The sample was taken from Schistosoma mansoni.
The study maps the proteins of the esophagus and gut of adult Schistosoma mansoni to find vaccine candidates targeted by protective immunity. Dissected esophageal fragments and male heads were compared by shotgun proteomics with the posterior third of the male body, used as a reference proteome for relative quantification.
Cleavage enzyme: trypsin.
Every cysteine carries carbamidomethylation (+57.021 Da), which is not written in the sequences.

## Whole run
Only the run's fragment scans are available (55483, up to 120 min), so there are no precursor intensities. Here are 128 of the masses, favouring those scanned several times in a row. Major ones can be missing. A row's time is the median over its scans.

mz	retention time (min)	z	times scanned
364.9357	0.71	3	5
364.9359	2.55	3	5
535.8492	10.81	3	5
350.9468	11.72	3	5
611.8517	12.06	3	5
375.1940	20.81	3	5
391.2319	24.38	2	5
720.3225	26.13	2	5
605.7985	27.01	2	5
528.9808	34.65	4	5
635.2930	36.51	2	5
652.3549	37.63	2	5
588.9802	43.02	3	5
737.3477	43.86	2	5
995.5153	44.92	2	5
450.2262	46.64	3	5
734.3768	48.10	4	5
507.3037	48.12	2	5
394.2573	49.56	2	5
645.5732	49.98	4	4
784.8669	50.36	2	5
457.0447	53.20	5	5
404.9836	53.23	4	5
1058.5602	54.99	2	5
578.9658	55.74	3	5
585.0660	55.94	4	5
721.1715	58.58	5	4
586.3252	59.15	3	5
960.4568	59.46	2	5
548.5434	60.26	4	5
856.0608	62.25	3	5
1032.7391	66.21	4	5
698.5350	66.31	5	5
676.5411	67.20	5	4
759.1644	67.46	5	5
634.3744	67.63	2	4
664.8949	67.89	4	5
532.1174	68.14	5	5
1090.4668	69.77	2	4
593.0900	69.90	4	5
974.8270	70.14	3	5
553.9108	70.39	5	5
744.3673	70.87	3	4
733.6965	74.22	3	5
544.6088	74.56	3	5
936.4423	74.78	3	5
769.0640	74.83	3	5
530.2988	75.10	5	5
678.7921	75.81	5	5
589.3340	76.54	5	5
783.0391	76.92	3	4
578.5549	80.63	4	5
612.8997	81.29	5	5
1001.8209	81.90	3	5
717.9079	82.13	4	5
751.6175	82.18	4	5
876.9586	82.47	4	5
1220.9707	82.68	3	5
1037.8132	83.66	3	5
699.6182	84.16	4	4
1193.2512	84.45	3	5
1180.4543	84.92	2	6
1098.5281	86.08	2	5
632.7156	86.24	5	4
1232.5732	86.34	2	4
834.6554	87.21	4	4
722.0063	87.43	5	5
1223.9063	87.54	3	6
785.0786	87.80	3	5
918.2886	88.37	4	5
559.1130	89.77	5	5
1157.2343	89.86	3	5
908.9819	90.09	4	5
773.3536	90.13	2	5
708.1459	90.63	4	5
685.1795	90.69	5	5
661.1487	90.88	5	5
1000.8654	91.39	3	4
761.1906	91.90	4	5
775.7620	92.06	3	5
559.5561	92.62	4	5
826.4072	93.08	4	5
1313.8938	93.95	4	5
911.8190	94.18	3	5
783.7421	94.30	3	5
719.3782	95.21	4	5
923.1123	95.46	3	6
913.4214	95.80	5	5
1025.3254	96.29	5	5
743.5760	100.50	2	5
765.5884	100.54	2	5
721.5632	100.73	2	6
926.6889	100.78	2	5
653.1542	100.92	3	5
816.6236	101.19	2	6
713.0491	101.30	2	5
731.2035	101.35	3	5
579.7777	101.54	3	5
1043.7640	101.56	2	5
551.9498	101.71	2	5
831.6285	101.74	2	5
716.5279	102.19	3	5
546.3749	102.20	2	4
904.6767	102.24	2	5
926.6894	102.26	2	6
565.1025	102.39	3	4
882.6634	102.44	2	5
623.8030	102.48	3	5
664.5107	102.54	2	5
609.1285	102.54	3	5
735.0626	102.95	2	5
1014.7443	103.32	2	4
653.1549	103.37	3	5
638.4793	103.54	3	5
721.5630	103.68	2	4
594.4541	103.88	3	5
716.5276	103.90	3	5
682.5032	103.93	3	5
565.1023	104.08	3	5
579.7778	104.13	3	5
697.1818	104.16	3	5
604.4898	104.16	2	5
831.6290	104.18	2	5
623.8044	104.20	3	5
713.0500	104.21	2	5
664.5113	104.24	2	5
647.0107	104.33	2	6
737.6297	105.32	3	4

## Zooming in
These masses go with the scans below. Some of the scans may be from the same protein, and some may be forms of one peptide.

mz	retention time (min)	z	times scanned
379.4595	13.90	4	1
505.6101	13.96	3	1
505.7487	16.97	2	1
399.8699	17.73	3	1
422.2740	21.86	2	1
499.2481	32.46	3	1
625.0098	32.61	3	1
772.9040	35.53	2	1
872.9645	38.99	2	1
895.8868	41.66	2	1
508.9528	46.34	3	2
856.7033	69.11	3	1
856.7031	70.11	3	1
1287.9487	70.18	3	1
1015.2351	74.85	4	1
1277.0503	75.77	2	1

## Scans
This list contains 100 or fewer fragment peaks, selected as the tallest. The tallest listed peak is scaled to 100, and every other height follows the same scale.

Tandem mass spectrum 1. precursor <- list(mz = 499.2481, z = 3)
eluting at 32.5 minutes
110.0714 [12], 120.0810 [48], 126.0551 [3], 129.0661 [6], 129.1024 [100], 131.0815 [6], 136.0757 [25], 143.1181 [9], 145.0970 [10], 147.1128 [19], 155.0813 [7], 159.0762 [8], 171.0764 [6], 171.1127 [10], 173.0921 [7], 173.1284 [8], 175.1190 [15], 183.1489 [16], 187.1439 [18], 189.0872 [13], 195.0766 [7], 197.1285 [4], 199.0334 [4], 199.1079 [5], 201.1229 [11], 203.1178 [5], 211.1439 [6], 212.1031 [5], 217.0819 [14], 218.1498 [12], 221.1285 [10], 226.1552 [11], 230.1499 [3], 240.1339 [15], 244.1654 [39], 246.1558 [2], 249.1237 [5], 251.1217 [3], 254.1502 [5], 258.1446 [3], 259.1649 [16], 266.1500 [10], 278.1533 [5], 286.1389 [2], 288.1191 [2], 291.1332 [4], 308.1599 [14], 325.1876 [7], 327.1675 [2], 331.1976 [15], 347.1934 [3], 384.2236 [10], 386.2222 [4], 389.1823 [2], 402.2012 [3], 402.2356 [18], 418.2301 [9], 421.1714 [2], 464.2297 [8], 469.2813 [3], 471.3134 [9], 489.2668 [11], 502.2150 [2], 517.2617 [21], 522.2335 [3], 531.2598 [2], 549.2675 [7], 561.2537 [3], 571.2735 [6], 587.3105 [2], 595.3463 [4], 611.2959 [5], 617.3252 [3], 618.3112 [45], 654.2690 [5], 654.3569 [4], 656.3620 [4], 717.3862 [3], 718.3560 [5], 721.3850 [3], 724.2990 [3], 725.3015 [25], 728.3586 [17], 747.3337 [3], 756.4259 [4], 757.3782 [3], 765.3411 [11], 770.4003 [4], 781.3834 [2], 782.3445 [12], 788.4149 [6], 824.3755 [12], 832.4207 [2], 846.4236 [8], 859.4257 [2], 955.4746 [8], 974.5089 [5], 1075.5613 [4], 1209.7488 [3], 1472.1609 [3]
Best hit: SEKSEFGLTDASPK (prob. 99%)
Source protein: ATP synthase-coupling factor 6, mitochondrial (A0A3Q0KUT8)
Peak assignments: 147.1128 (y1 +K), 244.1654 (y2 +P), 331.1976 (y3 +S), 402.2356 (y4 +A), 517.2617 (y5 +D), 618.3112 (y6 +T), 788.4149 (y8 +GL), 217.0819 (b2 +SE), 173.0921 (b3²⁺ +K), 561.2537 (b5 +SE), 765.3411 (b7 +FG), 129.1024 (y1-H2O), 226.1552 (y2-H2O), 384.2236 (y4-H2O), 770.4003 (y8-H2O), 327.1675 (b3-H2O), 747.3337 (b7-H2O), 189.0872 (a2), 288.1191 (int TDA), 421.1714 (int SEFG), 120.0810 (Imm-F)

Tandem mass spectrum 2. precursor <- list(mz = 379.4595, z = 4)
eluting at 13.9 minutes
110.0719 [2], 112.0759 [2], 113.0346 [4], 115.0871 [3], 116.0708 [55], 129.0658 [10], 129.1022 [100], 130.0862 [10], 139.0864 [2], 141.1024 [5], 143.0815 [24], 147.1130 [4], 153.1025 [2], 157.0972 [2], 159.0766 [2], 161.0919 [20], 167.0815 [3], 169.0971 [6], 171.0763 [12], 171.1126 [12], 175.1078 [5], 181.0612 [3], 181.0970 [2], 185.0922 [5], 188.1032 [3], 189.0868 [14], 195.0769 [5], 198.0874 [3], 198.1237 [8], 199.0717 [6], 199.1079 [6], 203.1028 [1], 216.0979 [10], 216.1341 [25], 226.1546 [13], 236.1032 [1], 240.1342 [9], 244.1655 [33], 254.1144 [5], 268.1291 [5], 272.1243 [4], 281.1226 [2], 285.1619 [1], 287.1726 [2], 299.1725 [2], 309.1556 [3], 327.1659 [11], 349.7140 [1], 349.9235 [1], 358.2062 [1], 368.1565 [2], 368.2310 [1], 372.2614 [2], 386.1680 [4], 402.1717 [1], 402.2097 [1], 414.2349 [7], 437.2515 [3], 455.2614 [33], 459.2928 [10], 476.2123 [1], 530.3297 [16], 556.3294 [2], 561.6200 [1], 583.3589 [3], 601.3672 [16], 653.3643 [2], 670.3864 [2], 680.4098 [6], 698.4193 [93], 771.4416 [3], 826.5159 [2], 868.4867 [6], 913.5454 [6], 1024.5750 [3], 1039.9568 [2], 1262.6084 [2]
Best hit: STTNPTSKPAASKPK (prob. 99%)
Source protein: Putative histone h1/h5 (G4V6K8)
Peak assignments: 147.1130 (y1 +K), 244.1655 (y2 +P), 372.2614 (y3 +K), 459.2928 (y4 +S), 530.3297 (y5 +A), 601.3672 (y6 +A), 698.4193 (y7 +P), 349.7140 (y7²⁺), 826.5159 (y8 +K), 913.5454 (y9 +S), 556.3294 (y11²⁺ +PT), 189.0868 (b2 +ST), 129.1022 (y1-H2O), 130.0862 (y1-NH3), 226.1546 (y2-H2O), 583.3589 (y6-H2O), 680.4098 (y7-H2O), 171.0763 (b2-H2O), 272.1243 (b3-H2O), 386.1680 (b4-H2O), 161.0919 (a2), 240.1342 (int PAA), 287.1726 (int ASK), 327.1659 (int PAAS), 358.2062 (int AASK), 368.2310 (int KPAA), 414.2349 (int PTSK), 455.2614 (int PAASK)

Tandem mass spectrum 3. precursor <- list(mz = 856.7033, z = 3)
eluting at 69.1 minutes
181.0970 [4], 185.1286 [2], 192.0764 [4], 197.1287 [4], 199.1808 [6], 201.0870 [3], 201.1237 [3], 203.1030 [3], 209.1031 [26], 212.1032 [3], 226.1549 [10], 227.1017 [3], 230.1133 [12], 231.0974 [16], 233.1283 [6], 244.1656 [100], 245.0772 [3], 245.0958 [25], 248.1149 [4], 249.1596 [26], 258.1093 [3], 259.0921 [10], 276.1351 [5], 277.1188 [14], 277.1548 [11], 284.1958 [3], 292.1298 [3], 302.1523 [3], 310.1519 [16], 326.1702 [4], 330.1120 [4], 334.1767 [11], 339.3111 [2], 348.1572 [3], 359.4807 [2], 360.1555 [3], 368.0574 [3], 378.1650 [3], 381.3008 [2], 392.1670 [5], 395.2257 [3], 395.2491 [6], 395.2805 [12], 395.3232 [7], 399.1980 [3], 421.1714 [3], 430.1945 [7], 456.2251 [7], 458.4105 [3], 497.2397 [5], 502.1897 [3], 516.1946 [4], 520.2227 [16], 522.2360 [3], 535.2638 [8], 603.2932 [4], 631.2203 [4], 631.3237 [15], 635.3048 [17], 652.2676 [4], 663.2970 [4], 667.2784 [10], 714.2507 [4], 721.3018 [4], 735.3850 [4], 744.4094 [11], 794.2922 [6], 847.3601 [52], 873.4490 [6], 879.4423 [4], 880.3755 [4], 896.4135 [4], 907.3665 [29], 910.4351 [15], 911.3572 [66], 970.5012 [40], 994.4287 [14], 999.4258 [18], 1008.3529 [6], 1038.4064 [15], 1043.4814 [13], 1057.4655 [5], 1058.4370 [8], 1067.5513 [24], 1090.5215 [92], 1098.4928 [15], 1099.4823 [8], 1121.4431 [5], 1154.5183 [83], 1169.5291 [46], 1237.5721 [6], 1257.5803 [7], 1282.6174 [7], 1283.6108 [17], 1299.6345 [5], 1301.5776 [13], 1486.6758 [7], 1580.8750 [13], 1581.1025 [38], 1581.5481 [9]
Best hit: IYGAEEEDMTQFPM(+15.99)FQFEDPK (prob. 99%)
Source protein: ATP synthase-coupling factor 6, mitochondrial (A0A3Q0KUT8)
Peak assignments: 244.1656 (y2 +PK), 635.3048 (y5 +FED), 910.4351 (y7 +FQ), 1057.4655 (y8 +M(+15.99)), 1154.5183 (y9 +P), 1301.5776 (y10 +F), 277.1548 (b2 +IY), 334.1767 (b3 +G), 663.2970 (b6 +AEE), 907.3665 (b8 +ED), 1038.4064 (b9 +M), 226.1549 (y2-H2O), 1090.5215 (y9-CH4SO), 880.3755 (y14-NH3²⁺), 1121.4431 (b10-H2O), 249.1596 (a2), 258.1093 (int GAE), 292.1298 (int YGA), 392.1670 (int FPM(+15.99)), 421.1714 (int YGAE), 520.2227 (int QFPM(+15.99))

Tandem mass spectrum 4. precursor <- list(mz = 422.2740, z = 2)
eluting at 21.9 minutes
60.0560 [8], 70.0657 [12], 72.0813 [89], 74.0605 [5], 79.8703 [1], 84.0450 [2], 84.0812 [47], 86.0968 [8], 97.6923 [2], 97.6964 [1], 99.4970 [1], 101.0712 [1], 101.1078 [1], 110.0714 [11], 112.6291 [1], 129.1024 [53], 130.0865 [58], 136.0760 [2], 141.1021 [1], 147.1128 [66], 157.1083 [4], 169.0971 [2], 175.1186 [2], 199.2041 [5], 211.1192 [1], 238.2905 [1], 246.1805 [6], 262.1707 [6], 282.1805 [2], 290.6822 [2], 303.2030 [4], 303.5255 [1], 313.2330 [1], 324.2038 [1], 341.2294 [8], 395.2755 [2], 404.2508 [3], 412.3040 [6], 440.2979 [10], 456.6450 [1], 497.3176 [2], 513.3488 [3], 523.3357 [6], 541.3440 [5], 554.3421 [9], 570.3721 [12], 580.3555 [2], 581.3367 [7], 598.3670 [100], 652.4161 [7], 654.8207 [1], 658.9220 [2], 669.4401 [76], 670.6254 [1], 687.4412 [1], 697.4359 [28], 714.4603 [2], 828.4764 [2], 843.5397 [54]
Best hit: RALVTGVK (prob. 99%)
Source protein: Putative histone h1/h5 (G4V6K8)
Peak assignments: 147.1128 (y1 +K), 246.1805 (y2 +V), 303.2030 (y3 +G), 404.2508 (y4 +T), 687.4412 (y7 +ALV), 341.2294 (b3 +RAL), 440.2979 (b4 +V), 541.3440 (b5 +T), 598.3670 (b6 +G), 697.4359 (b7 +V), 129.1024 (y1-H2O), 130.0865 (y1-NH3), 211.1192 (b2-NH3), 324.2038 (b3-NH3), 523.3357 (b5-H2O), 262.1707 (b5-H2O²⁺), 580.3555 (b6-H2O), 581.3367 (b6-NH3), 290.6822 (b6-H2O²⁺), 313.2330 (a3), 412.3040 (a4), 513.3488 (a5), 570.3721 (a6), 669.4401 (a7), 843.5397 (prec), 72.0813 (Imm-V), 74.0605 (Imm-T), 84.0812 (Imm-K-NH3), 86.0968 (Imm-L/I), 101.1078 (Imm-K)

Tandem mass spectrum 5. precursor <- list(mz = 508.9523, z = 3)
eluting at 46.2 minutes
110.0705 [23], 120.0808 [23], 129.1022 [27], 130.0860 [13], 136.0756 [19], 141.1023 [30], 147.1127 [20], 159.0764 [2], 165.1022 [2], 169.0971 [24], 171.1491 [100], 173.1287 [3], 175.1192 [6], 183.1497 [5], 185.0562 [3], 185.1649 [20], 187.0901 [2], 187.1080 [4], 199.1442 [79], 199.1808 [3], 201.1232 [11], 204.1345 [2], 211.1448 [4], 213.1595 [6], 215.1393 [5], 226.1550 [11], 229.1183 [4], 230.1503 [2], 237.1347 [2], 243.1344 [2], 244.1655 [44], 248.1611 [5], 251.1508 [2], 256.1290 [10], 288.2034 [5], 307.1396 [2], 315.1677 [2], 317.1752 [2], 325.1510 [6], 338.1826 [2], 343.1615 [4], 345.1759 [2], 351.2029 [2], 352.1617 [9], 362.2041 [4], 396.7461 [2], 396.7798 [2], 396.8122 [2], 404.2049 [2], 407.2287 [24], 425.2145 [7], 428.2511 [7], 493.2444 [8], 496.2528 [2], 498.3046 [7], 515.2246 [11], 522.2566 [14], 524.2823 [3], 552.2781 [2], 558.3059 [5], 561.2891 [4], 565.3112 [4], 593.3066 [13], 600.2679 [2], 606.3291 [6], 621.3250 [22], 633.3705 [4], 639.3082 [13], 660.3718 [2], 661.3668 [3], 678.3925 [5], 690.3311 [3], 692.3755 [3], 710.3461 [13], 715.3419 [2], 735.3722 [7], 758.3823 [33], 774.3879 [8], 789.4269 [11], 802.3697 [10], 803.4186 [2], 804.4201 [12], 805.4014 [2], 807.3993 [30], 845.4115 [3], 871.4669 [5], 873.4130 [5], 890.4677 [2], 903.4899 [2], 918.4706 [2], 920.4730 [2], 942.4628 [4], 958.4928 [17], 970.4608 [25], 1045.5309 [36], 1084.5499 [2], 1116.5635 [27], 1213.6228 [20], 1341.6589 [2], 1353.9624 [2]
Best hit: VVIPASSLHVDYPK (prob. 99%)
Source protein: ATP synthase-coupling factor 6, mitochondrial (A0A3Q0KUT8)
Peak assignments: 147.1127 (y1 +K), 244.1655 (y2 +P), 407.2287 (y3 +Y), 522.2566 (y4 +D), 621.3250 (y5 +V), 758.3823 (y6 +H), 871.4669 (y7 +L), 958.4928 (y8 +S), 1045.5309 (y9 +S), 1116.5635 (y10 +A), 1213.6228 (y11 +P), 199.1442 (b2 +VV), 129.1022 (y1-H2O), 130.0860 (y1-NH3), 226.1550 (y2-H2O), 171.1491 (a2), 141.1023 (int PA-CO), 159.0764 (int AS), 169.0971 (int PA), 173.1287 (int SL-CO), 183.1497 (int IP-CO), 185.1649 (int VI-CO), 201.1232 (int SL), 211.1448 (int IP), 213.1595 (int VI), 237.1347 (int HV), 251.1508 (int LH), 256.1290 (int PAS), 338.1826 (int SLH), 343.1615 (int PASS), 352.1617 (int HVD), 425.2145 (int SSLH), 515.2246 (int HVDY), 593.3066 (int PASSLH), 110.0705 (Imm-H), 136.0756 (Imm-Y)

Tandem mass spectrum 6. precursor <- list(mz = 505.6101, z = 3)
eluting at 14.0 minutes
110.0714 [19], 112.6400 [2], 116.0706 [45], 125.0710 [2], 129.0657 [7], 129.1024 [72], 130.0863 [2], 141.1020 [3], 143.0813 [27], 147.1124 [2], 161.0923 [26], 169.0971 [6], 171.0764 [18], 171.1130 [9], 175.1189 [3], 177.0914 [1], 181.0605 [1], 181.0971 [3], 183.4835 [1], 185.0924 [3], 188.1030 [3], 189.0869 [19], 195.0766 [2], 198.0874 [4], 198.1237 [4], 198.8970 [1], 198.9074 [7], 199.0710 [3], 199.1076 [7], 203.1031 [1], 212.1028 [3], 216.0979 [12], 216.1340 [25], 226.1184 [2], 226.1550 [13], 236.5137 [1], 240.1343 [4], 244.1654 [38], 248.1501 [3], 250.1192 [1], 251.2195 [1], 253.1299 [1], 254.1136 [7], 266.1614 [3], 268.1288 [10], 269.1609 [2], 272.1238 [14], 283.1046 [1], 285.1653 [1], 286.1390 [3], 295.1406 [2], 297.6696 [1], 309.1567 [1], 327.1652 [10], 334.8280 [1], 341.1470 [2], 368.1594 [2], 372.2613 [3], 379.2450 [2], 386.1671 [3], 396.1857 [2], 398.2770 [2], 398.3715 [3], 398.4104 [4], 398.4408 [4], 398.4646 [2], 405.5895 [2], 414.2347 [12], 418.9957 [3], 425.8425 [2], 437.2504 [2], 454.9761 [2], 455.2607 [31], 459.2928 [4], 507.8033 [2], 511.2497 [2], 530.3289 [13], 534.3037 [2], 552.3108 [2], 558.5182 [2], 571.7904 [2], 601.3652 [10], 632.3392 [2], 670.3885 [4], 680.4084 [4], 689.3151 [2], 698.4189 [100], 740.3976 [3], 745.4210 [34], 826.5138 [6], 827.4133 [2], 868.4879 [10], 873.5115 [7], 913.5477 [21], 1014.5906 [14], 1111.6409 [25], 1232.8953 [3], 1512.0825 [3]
The same neutral mass as scan 2, in a different charge state and at about the same time. Shared peaks include scan 2's y2, y3, y4, y5, y6, y7, y8 and y9.
Best hit: STTNPTSKPAASKPK (prob. 99%)
Source protein: Putative histone h1/h5 (G4V6K8)
Peak assignments: 147.1124 (y1 +K), 244.1654 (y2 +P), 372.2613 (y3 +K), 459.2928 (y4 +S), 530.3289 (y5 +A), 601.3652 (y6 +A), 698.4189 (y7 +P), 826.5138 (y8 +K), 913.5477 (y9 +S), 1014.5906 (y10 +T), 507.8033 (y10²⁺), 1111.6409 (y11 +P), 189.0869 (b2 +ST), 689.3151 (b7), 129.1024 (y1-H2O), 130.0863 (y1-NH3), 226.1550 (y2-H2O), 680.4084 (y7-H2O), 171.0764 (b2-H2O), 272.1238 (b3-H2O), 386.1671 (b4-H2O), 161.0923 (a2), 240.1343 (int PAA), 268.1288 (int PTS-H2O), 286.1390 (int PTS), 327.1652 (int PAAS), 414.2347 (int PTSK), 455.2607 (int PAASK), 552.3108 (int PAASKP)
Further peaks fit a co-eluting peptide: HKLEEAKR/2 at m/z 505.79, with 175.1189 (y1), 266.1614 (b2), 379.2450 (b3), 632.3392 (y5), 745.4210 (y6), 873.5115 (y7)

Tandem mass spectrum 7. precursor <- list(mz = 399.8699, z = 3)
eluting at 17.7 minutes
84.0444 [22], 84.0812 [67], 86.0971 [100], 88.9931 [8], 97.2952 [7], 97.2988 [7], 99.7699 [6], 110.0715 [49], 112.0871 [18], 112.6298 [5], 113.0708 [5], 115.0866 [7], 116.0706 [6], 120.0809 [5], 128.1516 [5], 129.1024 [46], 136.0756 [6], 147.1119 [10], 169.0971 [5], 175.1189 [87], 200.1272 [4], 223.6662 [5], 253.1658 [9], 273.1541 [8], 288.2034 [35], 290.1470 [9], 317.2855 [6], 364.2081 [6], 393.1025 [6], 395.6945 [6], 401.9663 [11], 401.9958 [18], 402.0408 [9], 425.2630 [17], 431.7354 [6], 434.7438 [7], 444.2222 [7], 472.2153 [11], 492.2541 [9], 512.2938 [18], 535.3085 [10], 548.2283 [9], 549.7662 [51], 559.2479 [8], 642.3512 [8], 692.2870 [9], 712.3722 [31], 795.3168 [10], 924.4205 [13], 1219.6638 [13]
Best hit: VDDRAESHLR (prob. 99%)
Source protein: Putative histone h1/h5 (G4V6K8)
Peak assignments: 175.1189 (y1 +R), 288.2034 (y2 +L), 425.2630 (y3 +H), 512.2938 (y4 +S), 712.3722 (y6 +AE), 434.7438 (y7²⁺ +R), 492.2541 (y8²⁺ +D), 549.7662 (y9²⁺ +D), 444.2222 (int RAES), 472.2153 (int DRAE), 84.0444 (Imm-E-H2O), 86.0971 (Imm-L/I), 110.0715 (Imm-H), 112.0871 (Imm-R-NH3)

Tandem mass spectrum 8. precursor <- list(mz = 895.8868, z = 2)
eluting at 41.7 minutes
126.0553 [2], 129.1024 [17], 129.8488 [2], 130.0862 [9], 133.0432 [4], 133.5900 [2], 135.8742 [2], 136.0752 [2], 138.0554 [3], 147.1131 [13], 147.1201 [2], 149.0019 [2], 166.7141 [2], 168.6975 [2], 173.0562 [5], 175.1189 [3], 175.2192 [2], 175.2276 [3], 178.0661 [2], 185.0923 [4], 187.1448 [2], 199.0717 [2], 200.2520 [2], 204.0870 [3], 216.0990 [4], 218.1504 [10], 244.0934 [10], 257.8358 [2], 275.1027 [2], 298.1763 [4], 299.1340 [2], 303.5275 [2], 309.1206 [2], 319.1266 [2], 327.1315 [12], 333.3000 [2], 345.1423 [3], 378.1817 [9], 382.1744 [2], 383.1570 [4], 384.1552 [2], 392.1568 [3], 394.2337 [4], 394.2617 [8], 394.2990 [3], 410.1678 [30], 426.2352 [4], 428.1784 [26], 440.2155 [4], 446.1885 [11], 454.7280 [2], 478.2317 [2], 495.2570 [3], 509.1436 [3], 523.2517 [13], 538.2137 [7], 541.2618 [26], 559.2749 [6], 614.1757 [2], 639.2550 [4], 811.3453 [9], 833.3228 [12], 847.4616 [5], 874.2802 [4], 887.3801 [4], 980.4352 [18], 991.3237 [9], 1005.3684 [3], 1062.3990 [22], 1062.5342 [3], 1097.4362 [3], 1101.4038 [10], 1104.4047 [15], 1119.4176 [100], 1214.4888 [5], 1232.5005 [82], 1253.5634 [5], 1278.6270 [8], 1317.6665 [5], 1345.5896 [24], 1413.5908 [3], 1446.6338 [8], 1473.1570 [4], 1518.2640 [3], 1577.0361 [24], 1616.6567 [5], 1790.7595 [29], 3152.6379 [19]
Best hit: unidentified

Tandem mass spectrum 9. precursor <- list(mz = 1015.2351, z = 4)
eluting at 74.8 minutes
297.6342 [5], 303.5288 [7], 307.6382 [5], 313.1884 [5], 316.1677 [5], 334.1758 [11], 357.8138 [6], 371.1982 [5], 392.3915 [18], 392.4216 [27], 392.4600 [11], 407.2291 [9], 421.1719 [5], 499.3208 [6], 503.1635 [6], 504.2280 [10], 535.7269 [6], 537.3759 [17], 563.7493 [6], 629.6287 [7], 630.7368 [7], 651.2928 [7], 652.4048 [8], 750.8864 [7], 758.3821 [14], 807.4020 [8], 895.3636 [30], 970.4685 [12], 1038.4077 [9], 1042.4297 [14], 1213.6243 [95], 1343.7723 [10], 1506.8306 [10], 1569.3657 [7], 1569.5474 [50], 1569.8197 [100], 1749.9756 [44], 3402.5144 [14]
Relative to scan 5, the neutral mass is about 2533.08 Da heavier. Recurring here: that scan's y3, y6 and y11.
Best hit: IYGAEEEDMTQFPMFQFEDPKVVIPASSLHVDYPK (prob. 60%)
Source protein: ATP synthase-coupling factor 6, mitochondrial (A0A3Q0KUT8), if the peptide is right
Peak assignments: 407.2291 (y3 +YPK), 758.3821 (y6 +HVD), 1213.6243 (y11), 1749.9756 (y16), 334.1758 (b3 +IYG), 1038.4077 (b9), 1506.8306 (y14-H2O), 316.1677 (b3-H2O), 421.1719 (int YGAE), 503.1635 (int EEED), 504.2280 (int QFPM), 537.3759 (int PKVVI), 651.2928 (int PMFQF)

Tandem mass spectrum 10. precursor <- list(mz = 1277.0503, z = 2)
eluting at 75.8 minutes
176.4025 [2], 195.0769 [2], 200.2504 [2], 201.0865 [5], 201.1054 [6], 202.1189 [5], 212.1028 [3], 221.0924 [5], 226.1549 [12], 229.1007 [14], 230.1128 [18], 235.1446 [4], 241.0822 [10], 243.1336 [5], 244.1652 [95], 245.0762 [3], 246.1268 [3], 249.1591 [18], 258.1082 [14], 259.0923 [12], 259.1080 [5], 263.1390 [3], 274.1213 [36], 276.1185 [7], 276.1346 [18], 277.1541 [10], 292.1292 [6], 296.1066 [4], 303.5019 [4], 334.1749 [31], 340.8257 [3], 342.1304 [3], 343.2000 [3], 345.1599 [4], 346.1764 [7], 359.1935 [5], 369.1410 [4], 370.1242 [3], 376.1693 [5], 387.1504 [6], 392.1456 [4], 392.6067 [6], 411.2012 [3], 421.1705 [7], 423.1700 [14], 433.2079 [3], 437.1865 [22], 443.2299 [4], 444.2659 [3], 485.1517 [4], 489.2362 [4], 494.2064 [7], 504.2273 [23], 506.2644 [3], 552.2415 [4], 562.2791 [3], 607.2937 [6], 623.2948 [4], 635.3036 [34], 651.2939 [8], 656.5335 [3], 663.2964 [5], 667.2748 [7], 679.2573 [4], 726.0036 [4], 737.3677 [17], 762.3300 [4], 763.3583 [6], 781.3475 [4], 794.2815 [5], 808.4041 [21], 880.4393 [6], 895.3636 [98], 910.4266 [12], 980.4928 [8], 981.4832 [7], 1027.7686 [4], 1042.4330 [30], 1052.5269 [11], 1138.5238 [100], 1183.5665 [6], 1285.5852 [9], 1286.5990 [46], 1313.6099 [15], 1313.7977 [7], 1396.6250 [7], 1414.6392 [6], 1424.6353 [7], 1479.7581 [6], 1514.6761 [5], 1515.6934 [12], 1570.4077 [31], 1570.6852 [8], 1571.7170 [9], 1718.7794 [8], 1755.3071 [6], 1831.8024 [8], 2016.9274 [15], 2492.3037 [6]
Compared with scan 3, the neutral mass is about 15.00 Da lighter. The peaks in common include scan 3's b2, b3, b6, y2, y5 and y7.
Best hit: IYGAEEEDMTQ(+0.98)FPMFQFEDPK (prob. 65%); else IYGAEEEDMTQFPMFQFEDPK as its M+1 isotope (prob. 25%)
Source protein: ATP synthase-coupling factor 6, mitochondrial (A0A3Q0KUT8)
Peak assignments, assuming the first: 244.1652 (y2 +PK), 359.1935 (y3 +D), 635.3036 (y5 +FE), 763.3583 (y6 +Q), 910.4266 (y7 +F), 1138.5238 (y9 +PM), 1285.5852 (y10 +F), 1414.6392 (y11 +Q(+0.98)), 1515.6934 (y12 +T), 277.1541 (b2 +IY), 334.1749 (b3 +G), 663.2964 (b6 +AEE), 226.1549 (y2-H2O), 1396.6250 (y11-H2O), 249.1591 (a2), 258.1082 (int GAE), 292.1292 (int YGA), 342.1304 (int EDP), 376.1693 (int FPM), 387.1504 (int GAEE), 392.1456 (int FED), 421.1705 (int YGAE), 504.2273 (int PMFQ), 552.2415 (int FQFE), 651.2939 (int PMFQF)

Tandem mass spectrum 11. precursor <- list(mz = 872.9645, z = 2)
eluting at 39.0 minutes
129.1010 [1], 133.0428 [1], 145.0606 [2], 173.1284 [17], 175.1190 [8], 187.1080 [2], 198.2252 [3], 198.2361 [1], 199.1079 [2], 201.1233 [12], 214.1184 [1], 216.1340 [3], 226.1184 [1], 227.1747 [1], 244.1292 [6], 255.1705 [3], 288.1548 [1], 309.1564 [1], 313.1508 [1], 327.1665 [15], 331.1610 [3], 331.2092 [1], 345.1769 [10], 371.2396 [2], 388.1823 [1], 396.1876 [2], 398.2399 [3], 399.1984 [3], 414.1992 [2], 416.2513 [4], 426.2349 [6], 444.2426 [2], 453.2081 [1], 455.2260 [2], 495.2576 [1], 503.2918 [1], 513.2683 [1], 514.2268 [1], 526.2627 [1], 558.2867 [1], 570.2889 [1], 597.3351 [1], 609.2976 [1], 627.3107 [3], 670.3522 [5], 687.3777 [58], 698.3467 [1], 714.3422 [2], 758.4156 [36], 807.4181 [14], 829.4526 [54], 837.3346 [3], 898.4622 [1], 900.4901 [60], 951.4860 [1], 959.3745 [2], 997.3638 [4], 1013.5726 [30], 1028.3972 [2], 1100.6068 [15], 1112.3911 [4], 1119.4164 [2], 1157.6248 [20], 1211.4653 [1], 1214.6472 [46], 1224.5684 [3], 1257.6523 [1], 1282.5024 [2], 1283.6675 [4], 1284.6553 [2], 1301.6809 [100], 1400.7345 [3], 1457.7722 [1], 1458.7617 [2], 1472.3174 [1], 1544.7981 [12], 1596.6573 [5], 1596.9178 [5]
Best hit: TVSGVSGGSLAAAPSTAGVR (prob. 99%)
Source protein: Putative histone h1/h5 (G4V6K8)
Peak assignments: 175.1190 (y1 +R), 331.2092 (y3 +GV), 503.2918 (y5 +TA), 687.3777 (y7 +PS), 758.4156 (y8 +A), 829.4526 (y9 +A), 900.4901 (y10 +A), 1013.5726 (y11 +L), 1100.6068 (y12 +S), 1157.6248 (y13 +G), 1214.6472 (y14 +G), 1301.6809 (y15 +S), 1457.7722 (y17 +GV), 1544.7981 (y18 +S), 201.1233 (b2 +TV), 288.1548 (b3 +S), 345.1769 (b4 +G), 444.2426 (b5 +V), 670.3522 (y7-NH3), 1283.6675 (y15-H2O), 1284.6553 (y15-NH3), 327.1665 (b4-H2O), 426.2349 (b5-H2O), 513.2683 (b6-H2O), 570.2889 (b7-H2O), 627.3107 (b8-H2O), 714.3422 (b9-H2O), 898.4622 (b11-H2O), 173.1284 (a2), 416.2513 (a5), 145.0606 (int SG), 187.1080 (int VS), 214.1184 (int AAA), 226.1184 (int VSG-H2O), 244.1292 (int VSG), 331.1610 (int SGVS), 414.1992 (int PSTAG)

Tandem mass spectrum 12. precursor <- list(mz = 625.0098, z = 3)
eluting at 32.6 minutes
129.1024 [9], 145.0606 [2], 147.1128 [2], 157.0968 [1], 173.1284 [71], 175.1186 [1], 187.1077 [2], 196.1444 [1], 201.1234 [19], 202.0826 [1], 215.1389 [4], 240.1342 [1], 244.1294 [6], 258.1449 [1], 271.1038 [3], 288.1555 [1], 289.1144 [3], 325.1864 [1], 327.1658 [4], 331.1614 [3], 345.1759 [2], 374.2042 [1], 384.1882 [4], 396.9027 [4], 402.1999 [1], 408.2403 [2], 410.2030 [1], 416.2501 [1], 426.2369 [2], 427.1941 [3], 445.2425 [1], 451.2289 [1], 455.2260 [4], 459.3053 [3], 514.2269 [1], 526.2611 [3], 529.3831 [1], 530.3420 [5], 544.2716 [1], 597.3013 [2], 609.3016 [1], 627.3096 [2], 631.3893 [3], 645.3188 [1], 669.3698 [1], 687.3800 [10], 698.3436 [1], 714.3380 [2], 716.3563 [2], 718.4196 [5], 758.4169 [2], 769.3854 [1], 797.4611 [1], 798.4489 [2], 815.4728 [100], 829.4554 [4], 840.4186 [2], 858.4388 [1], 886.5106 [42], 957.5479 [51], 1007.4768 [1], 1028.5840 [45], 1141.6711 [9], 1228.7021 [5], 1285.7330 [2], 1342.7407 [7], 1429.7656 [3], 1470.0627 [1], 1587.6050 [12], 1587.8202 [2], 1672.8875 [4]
Relative to scan 11, this peptide measures about 128.09 Da heavier. The peaks in common include that scan's b2, b3 and b4. Moved by the same mass: that scan's y3 to 459.3053 (y4 here), y5 to 631.3893 (y6 here), y7 to 815.4728 (y8 here), y8 to 886.5106 (y9 here), y9 to 957.5479 (y10 here).
Best hit: TVSGVSGGSLAAAPSTAGVRK (prob. 99%)
Source protein: Putative histone h1/h5 (G4V6K8)
Peak assignments: 147.1128 (y1 +K), 459.3053 (y4 +GVR), 530.3420 (y5 +A), 631.3893 (y6 +T), 718.4196 (y7 +S), 815.4728 (y8 +P), 408.2403 (y8²⁺), 886.5106 (y9 +A), 957.5479 (y10 +A), 1028.5840 (y11 +A), 1141.6711 (y12 +L), 1228.7021 (y13 +S), 1285.7330 (y14 +G), 1342.7407 (y15 +G), 1429.7656 (y16 +S), 1672.8875 (y19 +SGV), 201.1234 (b2 +TV), 288.1555 (b3 +S), 345.1759 (b4 +G), 645.3188 (b8), 129.1024 (y1-H2O), 797.4611 (y8-H2O), 798.4489 (y8-NH3), 327.1658 (b4-H2O), 426.2369 (b5-H2O), 627.3096 (b8-H2O), 714.3380 (b9-H2O), 173.1284 (a2), 145.0606 (int SG), 157.0968 (int GV), 187.1077 (int VS), 202.0826 (int SGG), 240.1342 (int AAP), 244.1294 (int VSG), 258.1449 (int GSL), 289.1144 (int SGGS), 331.1614 (int SGVS)

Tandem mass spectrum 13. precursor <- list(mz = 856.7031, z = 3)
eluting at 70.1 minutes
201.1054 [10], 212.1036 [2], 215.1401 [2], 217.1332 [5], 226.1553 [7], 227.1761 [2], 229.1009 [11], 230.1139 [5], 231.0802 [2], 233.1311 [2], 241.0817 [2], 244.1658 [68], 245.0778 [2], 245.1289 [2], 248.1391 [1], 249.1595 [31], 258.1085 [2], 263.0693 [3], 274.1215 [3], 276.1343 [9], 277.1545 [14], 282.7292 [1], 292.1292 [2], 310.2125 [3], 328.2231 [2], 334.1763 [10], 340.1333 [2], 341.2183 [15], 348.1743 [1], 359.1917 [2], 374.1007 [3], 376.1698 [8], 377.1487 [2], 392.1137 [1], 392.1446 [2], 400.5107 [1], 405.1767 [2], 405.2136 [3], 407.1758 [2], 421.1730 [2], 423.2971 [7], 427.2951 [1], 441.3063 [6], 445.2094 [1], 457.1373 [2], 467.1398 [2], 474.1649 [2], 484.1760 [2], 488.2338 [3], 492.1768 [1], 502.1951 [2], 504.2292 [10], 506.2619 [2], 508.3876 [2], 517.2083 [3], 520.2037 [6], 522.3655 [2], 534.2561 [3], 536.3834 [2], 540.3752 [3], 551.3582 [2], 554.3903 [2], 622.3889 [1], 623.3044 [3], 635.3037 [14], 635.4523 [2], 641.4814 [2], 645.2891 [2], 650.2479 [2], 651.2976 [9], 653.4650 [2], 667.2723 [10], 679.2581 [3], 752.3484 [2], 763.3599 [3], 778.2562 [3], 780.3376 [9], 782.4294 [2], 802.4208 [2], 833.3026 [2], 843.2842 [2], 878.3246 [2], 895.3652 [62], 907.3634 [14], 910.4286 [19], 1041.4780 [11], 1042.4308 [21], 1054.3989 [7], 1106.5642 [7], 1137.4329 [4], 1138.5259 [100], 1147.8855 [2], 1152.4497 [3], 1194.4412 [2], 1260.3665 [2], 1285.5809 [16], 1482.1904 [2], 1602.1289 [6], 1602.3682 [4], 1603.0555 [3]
Same precursor as scan 3. A modification may sit on another residue here, which would move the fragments between the two sites. Recurring here: scan 3's b2, b3, b8, y2, y5 and y7.
Best hit: IYGAEEEDM(+15.99)TQFPMFQFEDPK (prob. 99%)
Source protein: ATP synthase-coupling factor 6, mitochondrial (A0A3Q0KUT8)
Peak assignments: 244.1658 (y2 +PK), 359.1917 (y3 +D), 488.2338 (y4 +E), 635.3037 (y5 +F), 763.3599 (y6 +Q), 910.4286 (y7 +F), 1041.4780 (y8 +M), 1138.5259 (y9 +P), 1285.5809 (y10 +F), 277.1545 (b2 +IY), 334.1763 (b3 +G), 405.2136 (b4 +A), 534.2561 (b5 +E), 907.3634 (b8 +EED), 1054.3989 (b9 +M(+15.99)), 226.1553 (y2-H2O), 645.2891 (b6-H2O), 1137.4329 (b10-H2O), 249.1595 (a2), 506.2619 (a5), 201.1054 (int PM-CO), 212.1036 (int TQ-H2O), 217.1332 (int FP-CO), 229.1009 (int PM), 230.1139 (int TQ), 245.0778 (int ED), 245.1289 (int FP), 248.1391 (int QF-CO), 258.1085 (int GAE), 263.0693 (int DM(+15.99)), 276.1343 (int QF), 292.1292 (int YGA), 374.1007 (int EDM(+15.99)-H2O), 376.1698 (int FPM), 377.1487 (int M(+15.99)TQ), 392.1137 (int EDM(+15.99)), 392.1446 (int FED), 405.1767 (int QFE), 407.1758 (int MFQ), 421.1730 (int YGAE), 492.1768 (int DM(+15.99)TQ), 504.2292 (int QFPM), 520.2037 (int QFED), 651.2976 (int PMFQF), 780.3376 (int PMFQFE)

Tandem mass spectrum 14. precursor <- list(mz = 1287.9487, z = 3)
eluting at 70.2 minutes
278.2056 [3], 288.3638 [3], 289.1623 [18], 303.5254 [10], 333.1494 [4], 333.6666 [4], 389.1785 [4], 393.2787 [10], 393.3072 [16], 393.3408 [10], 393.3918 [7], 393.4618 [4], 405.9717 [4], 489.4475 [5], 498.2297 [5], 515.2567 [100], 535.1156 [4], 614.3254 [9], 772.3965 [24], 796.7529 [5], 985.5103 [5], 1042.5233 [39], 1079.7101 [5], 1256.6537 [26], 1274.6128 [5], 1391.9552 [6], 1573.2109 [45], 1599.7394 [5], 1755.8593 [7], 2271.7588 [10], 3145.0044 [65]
Best hit: NISSDQSPIELNDETSTIGDFNEVTIGNVSAVPENR (prob. 60%)
Source protein: Putative surface protein PspC (A0A5K4EF00), if the peptide is right
Peak assignments: 289.1623 (y2 +NR), 515.2567 (y4 +PE), 614.3254 (y5 +V), 772.3965 (y7 +SA), 985.5103 (y9 +NV), 1042.5233 (y10 +G), 1256.6537 (y12 +TI), 498.2297 (y4-NH3)

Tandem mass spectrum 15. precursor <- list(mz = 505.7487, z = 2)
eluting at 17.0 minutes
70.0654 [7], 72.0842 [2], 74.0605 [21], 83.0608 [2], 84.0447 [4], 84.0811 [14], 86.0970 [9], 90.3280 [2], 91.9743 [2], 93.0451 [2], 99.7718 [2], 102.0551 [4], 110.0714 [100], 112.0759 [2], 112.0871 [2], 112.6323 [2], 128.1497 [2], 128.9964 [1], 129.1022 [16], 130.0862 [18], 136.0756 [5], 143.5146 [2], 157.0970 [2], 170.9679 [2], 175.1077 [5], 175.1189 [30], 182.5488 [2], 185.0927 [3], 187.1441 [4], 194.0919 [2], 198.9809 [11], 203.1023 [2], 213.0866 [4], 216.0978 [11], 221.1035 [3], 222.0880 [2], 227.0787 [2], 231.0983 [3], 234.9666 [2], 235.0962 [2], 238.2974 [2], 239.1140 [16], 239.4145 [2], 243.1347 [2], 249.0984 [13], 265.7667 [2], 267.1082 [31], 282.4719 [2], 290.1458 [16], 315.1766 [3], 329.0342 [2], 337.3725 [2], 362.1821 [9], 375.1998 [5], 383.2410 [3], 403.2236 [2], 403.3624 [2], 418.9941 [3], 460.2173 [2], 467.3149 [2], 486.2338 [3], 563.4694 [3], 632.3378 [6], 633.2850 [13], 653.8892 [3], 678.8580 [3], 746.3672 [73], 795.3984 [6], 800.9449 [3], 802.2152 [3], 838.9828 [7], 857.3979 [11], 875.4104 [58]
Best hit: TNYKVDDR (prob. 95%)
Source protein: Putative histone h1/h5 (G4V6K8)
Peak assignments: 175.1189 (y1 +R), 290.1458 (y2 +D), 632.3378 (y5 +KVD), 795.3984 (y6 +Y), 216.0978 (b2 +TN), 486.2338 (y4-H2O), 74.0605 (a1), 84.0811 (Imm-K-NH3), 112.0871 (Imm-R-NH3), 136.0756 (Imm-Y)
Further peaks fit a co-eluting peptide: HELEEAER/2 at m/z 506.74, with 267.1082 (b2), 375.1998 (y3), 633.2850 (y5), 746.3672 (y6), 875.4104 (y7)

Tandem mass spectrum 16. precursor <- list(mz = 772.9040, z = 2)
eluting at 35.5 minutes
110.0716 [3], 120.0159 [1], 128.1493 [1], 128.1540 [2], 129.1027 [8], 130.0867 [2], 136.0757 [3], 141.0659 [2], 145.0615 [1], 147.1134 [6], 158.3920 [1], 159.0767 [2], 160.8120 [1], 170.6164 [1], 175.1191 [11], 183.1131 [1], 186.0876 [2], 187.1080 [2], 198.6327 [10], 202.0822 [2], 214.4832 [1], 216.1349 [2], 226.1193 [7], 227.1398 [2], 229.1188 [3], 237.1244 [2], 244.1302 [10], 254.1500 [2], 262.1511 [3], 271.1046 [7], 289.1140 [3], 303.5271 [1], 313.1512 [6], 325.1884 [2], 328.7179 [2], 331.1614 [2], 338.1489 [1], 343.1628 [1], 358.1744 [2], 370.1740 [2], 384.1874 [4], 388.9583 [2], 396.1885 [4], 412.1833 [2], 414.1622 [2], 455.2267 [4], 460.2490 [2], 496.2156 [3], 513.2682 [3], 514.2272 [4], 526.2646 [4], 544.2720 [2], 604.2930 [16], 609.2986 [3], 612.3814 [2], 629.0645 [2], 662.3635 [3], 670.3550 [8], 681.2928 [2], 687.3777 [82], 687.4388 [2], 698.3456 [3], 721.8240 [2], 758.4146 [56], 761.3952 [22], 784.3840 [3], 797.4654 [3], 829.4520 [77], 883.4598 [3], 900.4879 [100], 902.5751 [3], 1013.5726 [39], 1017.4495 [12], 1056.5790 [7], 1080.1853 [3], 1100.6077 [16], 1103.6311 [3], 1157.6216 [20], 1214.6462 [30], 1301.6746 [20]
Against scan 11, this peptide measures about 200.12 Da lighter. The peaks in common include scan 11's y8, y9, y10, y11, y12, y13, y14 and y15. Shifted by that mass: scan 11's b4 to 145.0615 (b2 here).
Best hit: SGVSGGSLAAAPSTAGVR (prob. 99%)
Source protein: Putative histone h1/h5 (G4V6K8)
Peak assignments: 175.1191 (y1 +R), 687.3777 (y7), 758.4146 (y8 +A), 829.4520 (y9 +A), 900.4879 (y10 +A), 1013.5726 (y11 +L), 1100.6077 (y12 +S), 1157.6216 (y13 +G), 1214.6462 (y14 +G), 1301.6746 (y15 +S), 145.0615 (b2 +SG), 244.1302 (b3 +V), 331.1614 (b4 +S), 670.3550 (y7-NH3), 883.4598 (y10-NH3), 226.1193 (b3-H2O), 313.1512 (b4-H2O), 370.1740 (b5-H2O), 514.2272 (b7-H2O), 698.3456 (b9-H2O), 216.1349 (a3), 187.1080 (int VS), 202.0822 (int SGG), 289.1140 (int SGGS), 513.2682 (int PSTAGV)

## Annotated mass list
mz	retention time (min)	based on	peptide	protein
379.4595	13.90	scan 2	STTNPTSKPAASKPK	Putative histone h1/h5 (G4V6K8)
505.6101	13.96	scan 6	STTNPTSKPAASKPK	Putative histone h1/h5 (G4V6K8)
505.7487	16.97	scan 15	TNYKVDDR	Putative histone h1/h5 (G4V6K8)
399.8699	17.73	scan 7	VDDRAESHLR	Putative histone h1/h5 (G4V6K8)
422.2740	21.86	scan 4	RALVTGVK	Putative histone h1/h5 (G4V6K8)
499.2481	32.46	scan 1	SEKSEFGLTDASPK	ATP synthase-coupling factor 6, mitochondrial (A0A3Q0KUT8)
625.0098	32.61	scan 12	TVSGVSGGSLAAAPSTAGVRK	Putative histone h1/h5 (G4V6K8)
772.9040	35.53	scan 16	SGVSGGSLAAAPSTAGVR	Putative histone h1/h5 (G4V6K8)
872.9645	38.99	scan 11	TVSGVSGGSLAAAPSTAGVR	Putative histone h1/h5 (G4V6K8)
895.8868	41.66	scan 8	unknown	-
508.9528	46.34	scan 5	VVIPASSLHVDYPK	ATP synthase-coupling factor 6, mitochondrial (A0A3Q0KUT8)
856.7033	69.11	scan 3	IYGAEEEDMTQFPM(+15.99)FQFEDPK	ATP synthase-coupling factor 6, mitochondrial (A0A3Q0KUT8)
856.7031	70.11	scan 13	IYGAEEEDM(+15.99)TQFPMFQFEDPK	ATP synthase-coupling factor 6, mitochondrial (A0A3Q0KUT8)
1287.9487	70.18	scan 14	NISSDQSPIELNDETSTIGDFNEVTIGNVSAVPENR (uncertain)	Putative surface protein PspC (A0A5K4EF00), if the peptide is right
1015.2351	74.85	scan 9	IYGAEEEDMTQFPMFQFEDPKVVIPASSLHVDYPK (uncertain)	ATP synthase-coupling factor 6, mitochondrial (A0A3Q0KUT8), if the peptide is right
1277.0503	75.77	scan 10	IYGAEEEDMTQ(+0.98)FPMFQFEDPK (uncertain)	ATP synthase-coupling factor 6, mitochondrial (A0A3Q0KUT8)

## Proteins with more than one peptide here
- Scans 1, 3, 5, 10 and 13: 3 peptides of ATP synthase-coupling factor 6, mitochondrial (A0A3Q0KUT8). These scans cover residues 52-65 and 80-114 of its 126 residues. Scan 9 may belong here too.
- Scans 2, 4, 6, 7, 11, 12, 15 and 16: 7 peptides of Putative histone h1/h5 (G4V6K8). These scans cover residues 2-22, 64-85 and 140-154 of its 193 residues.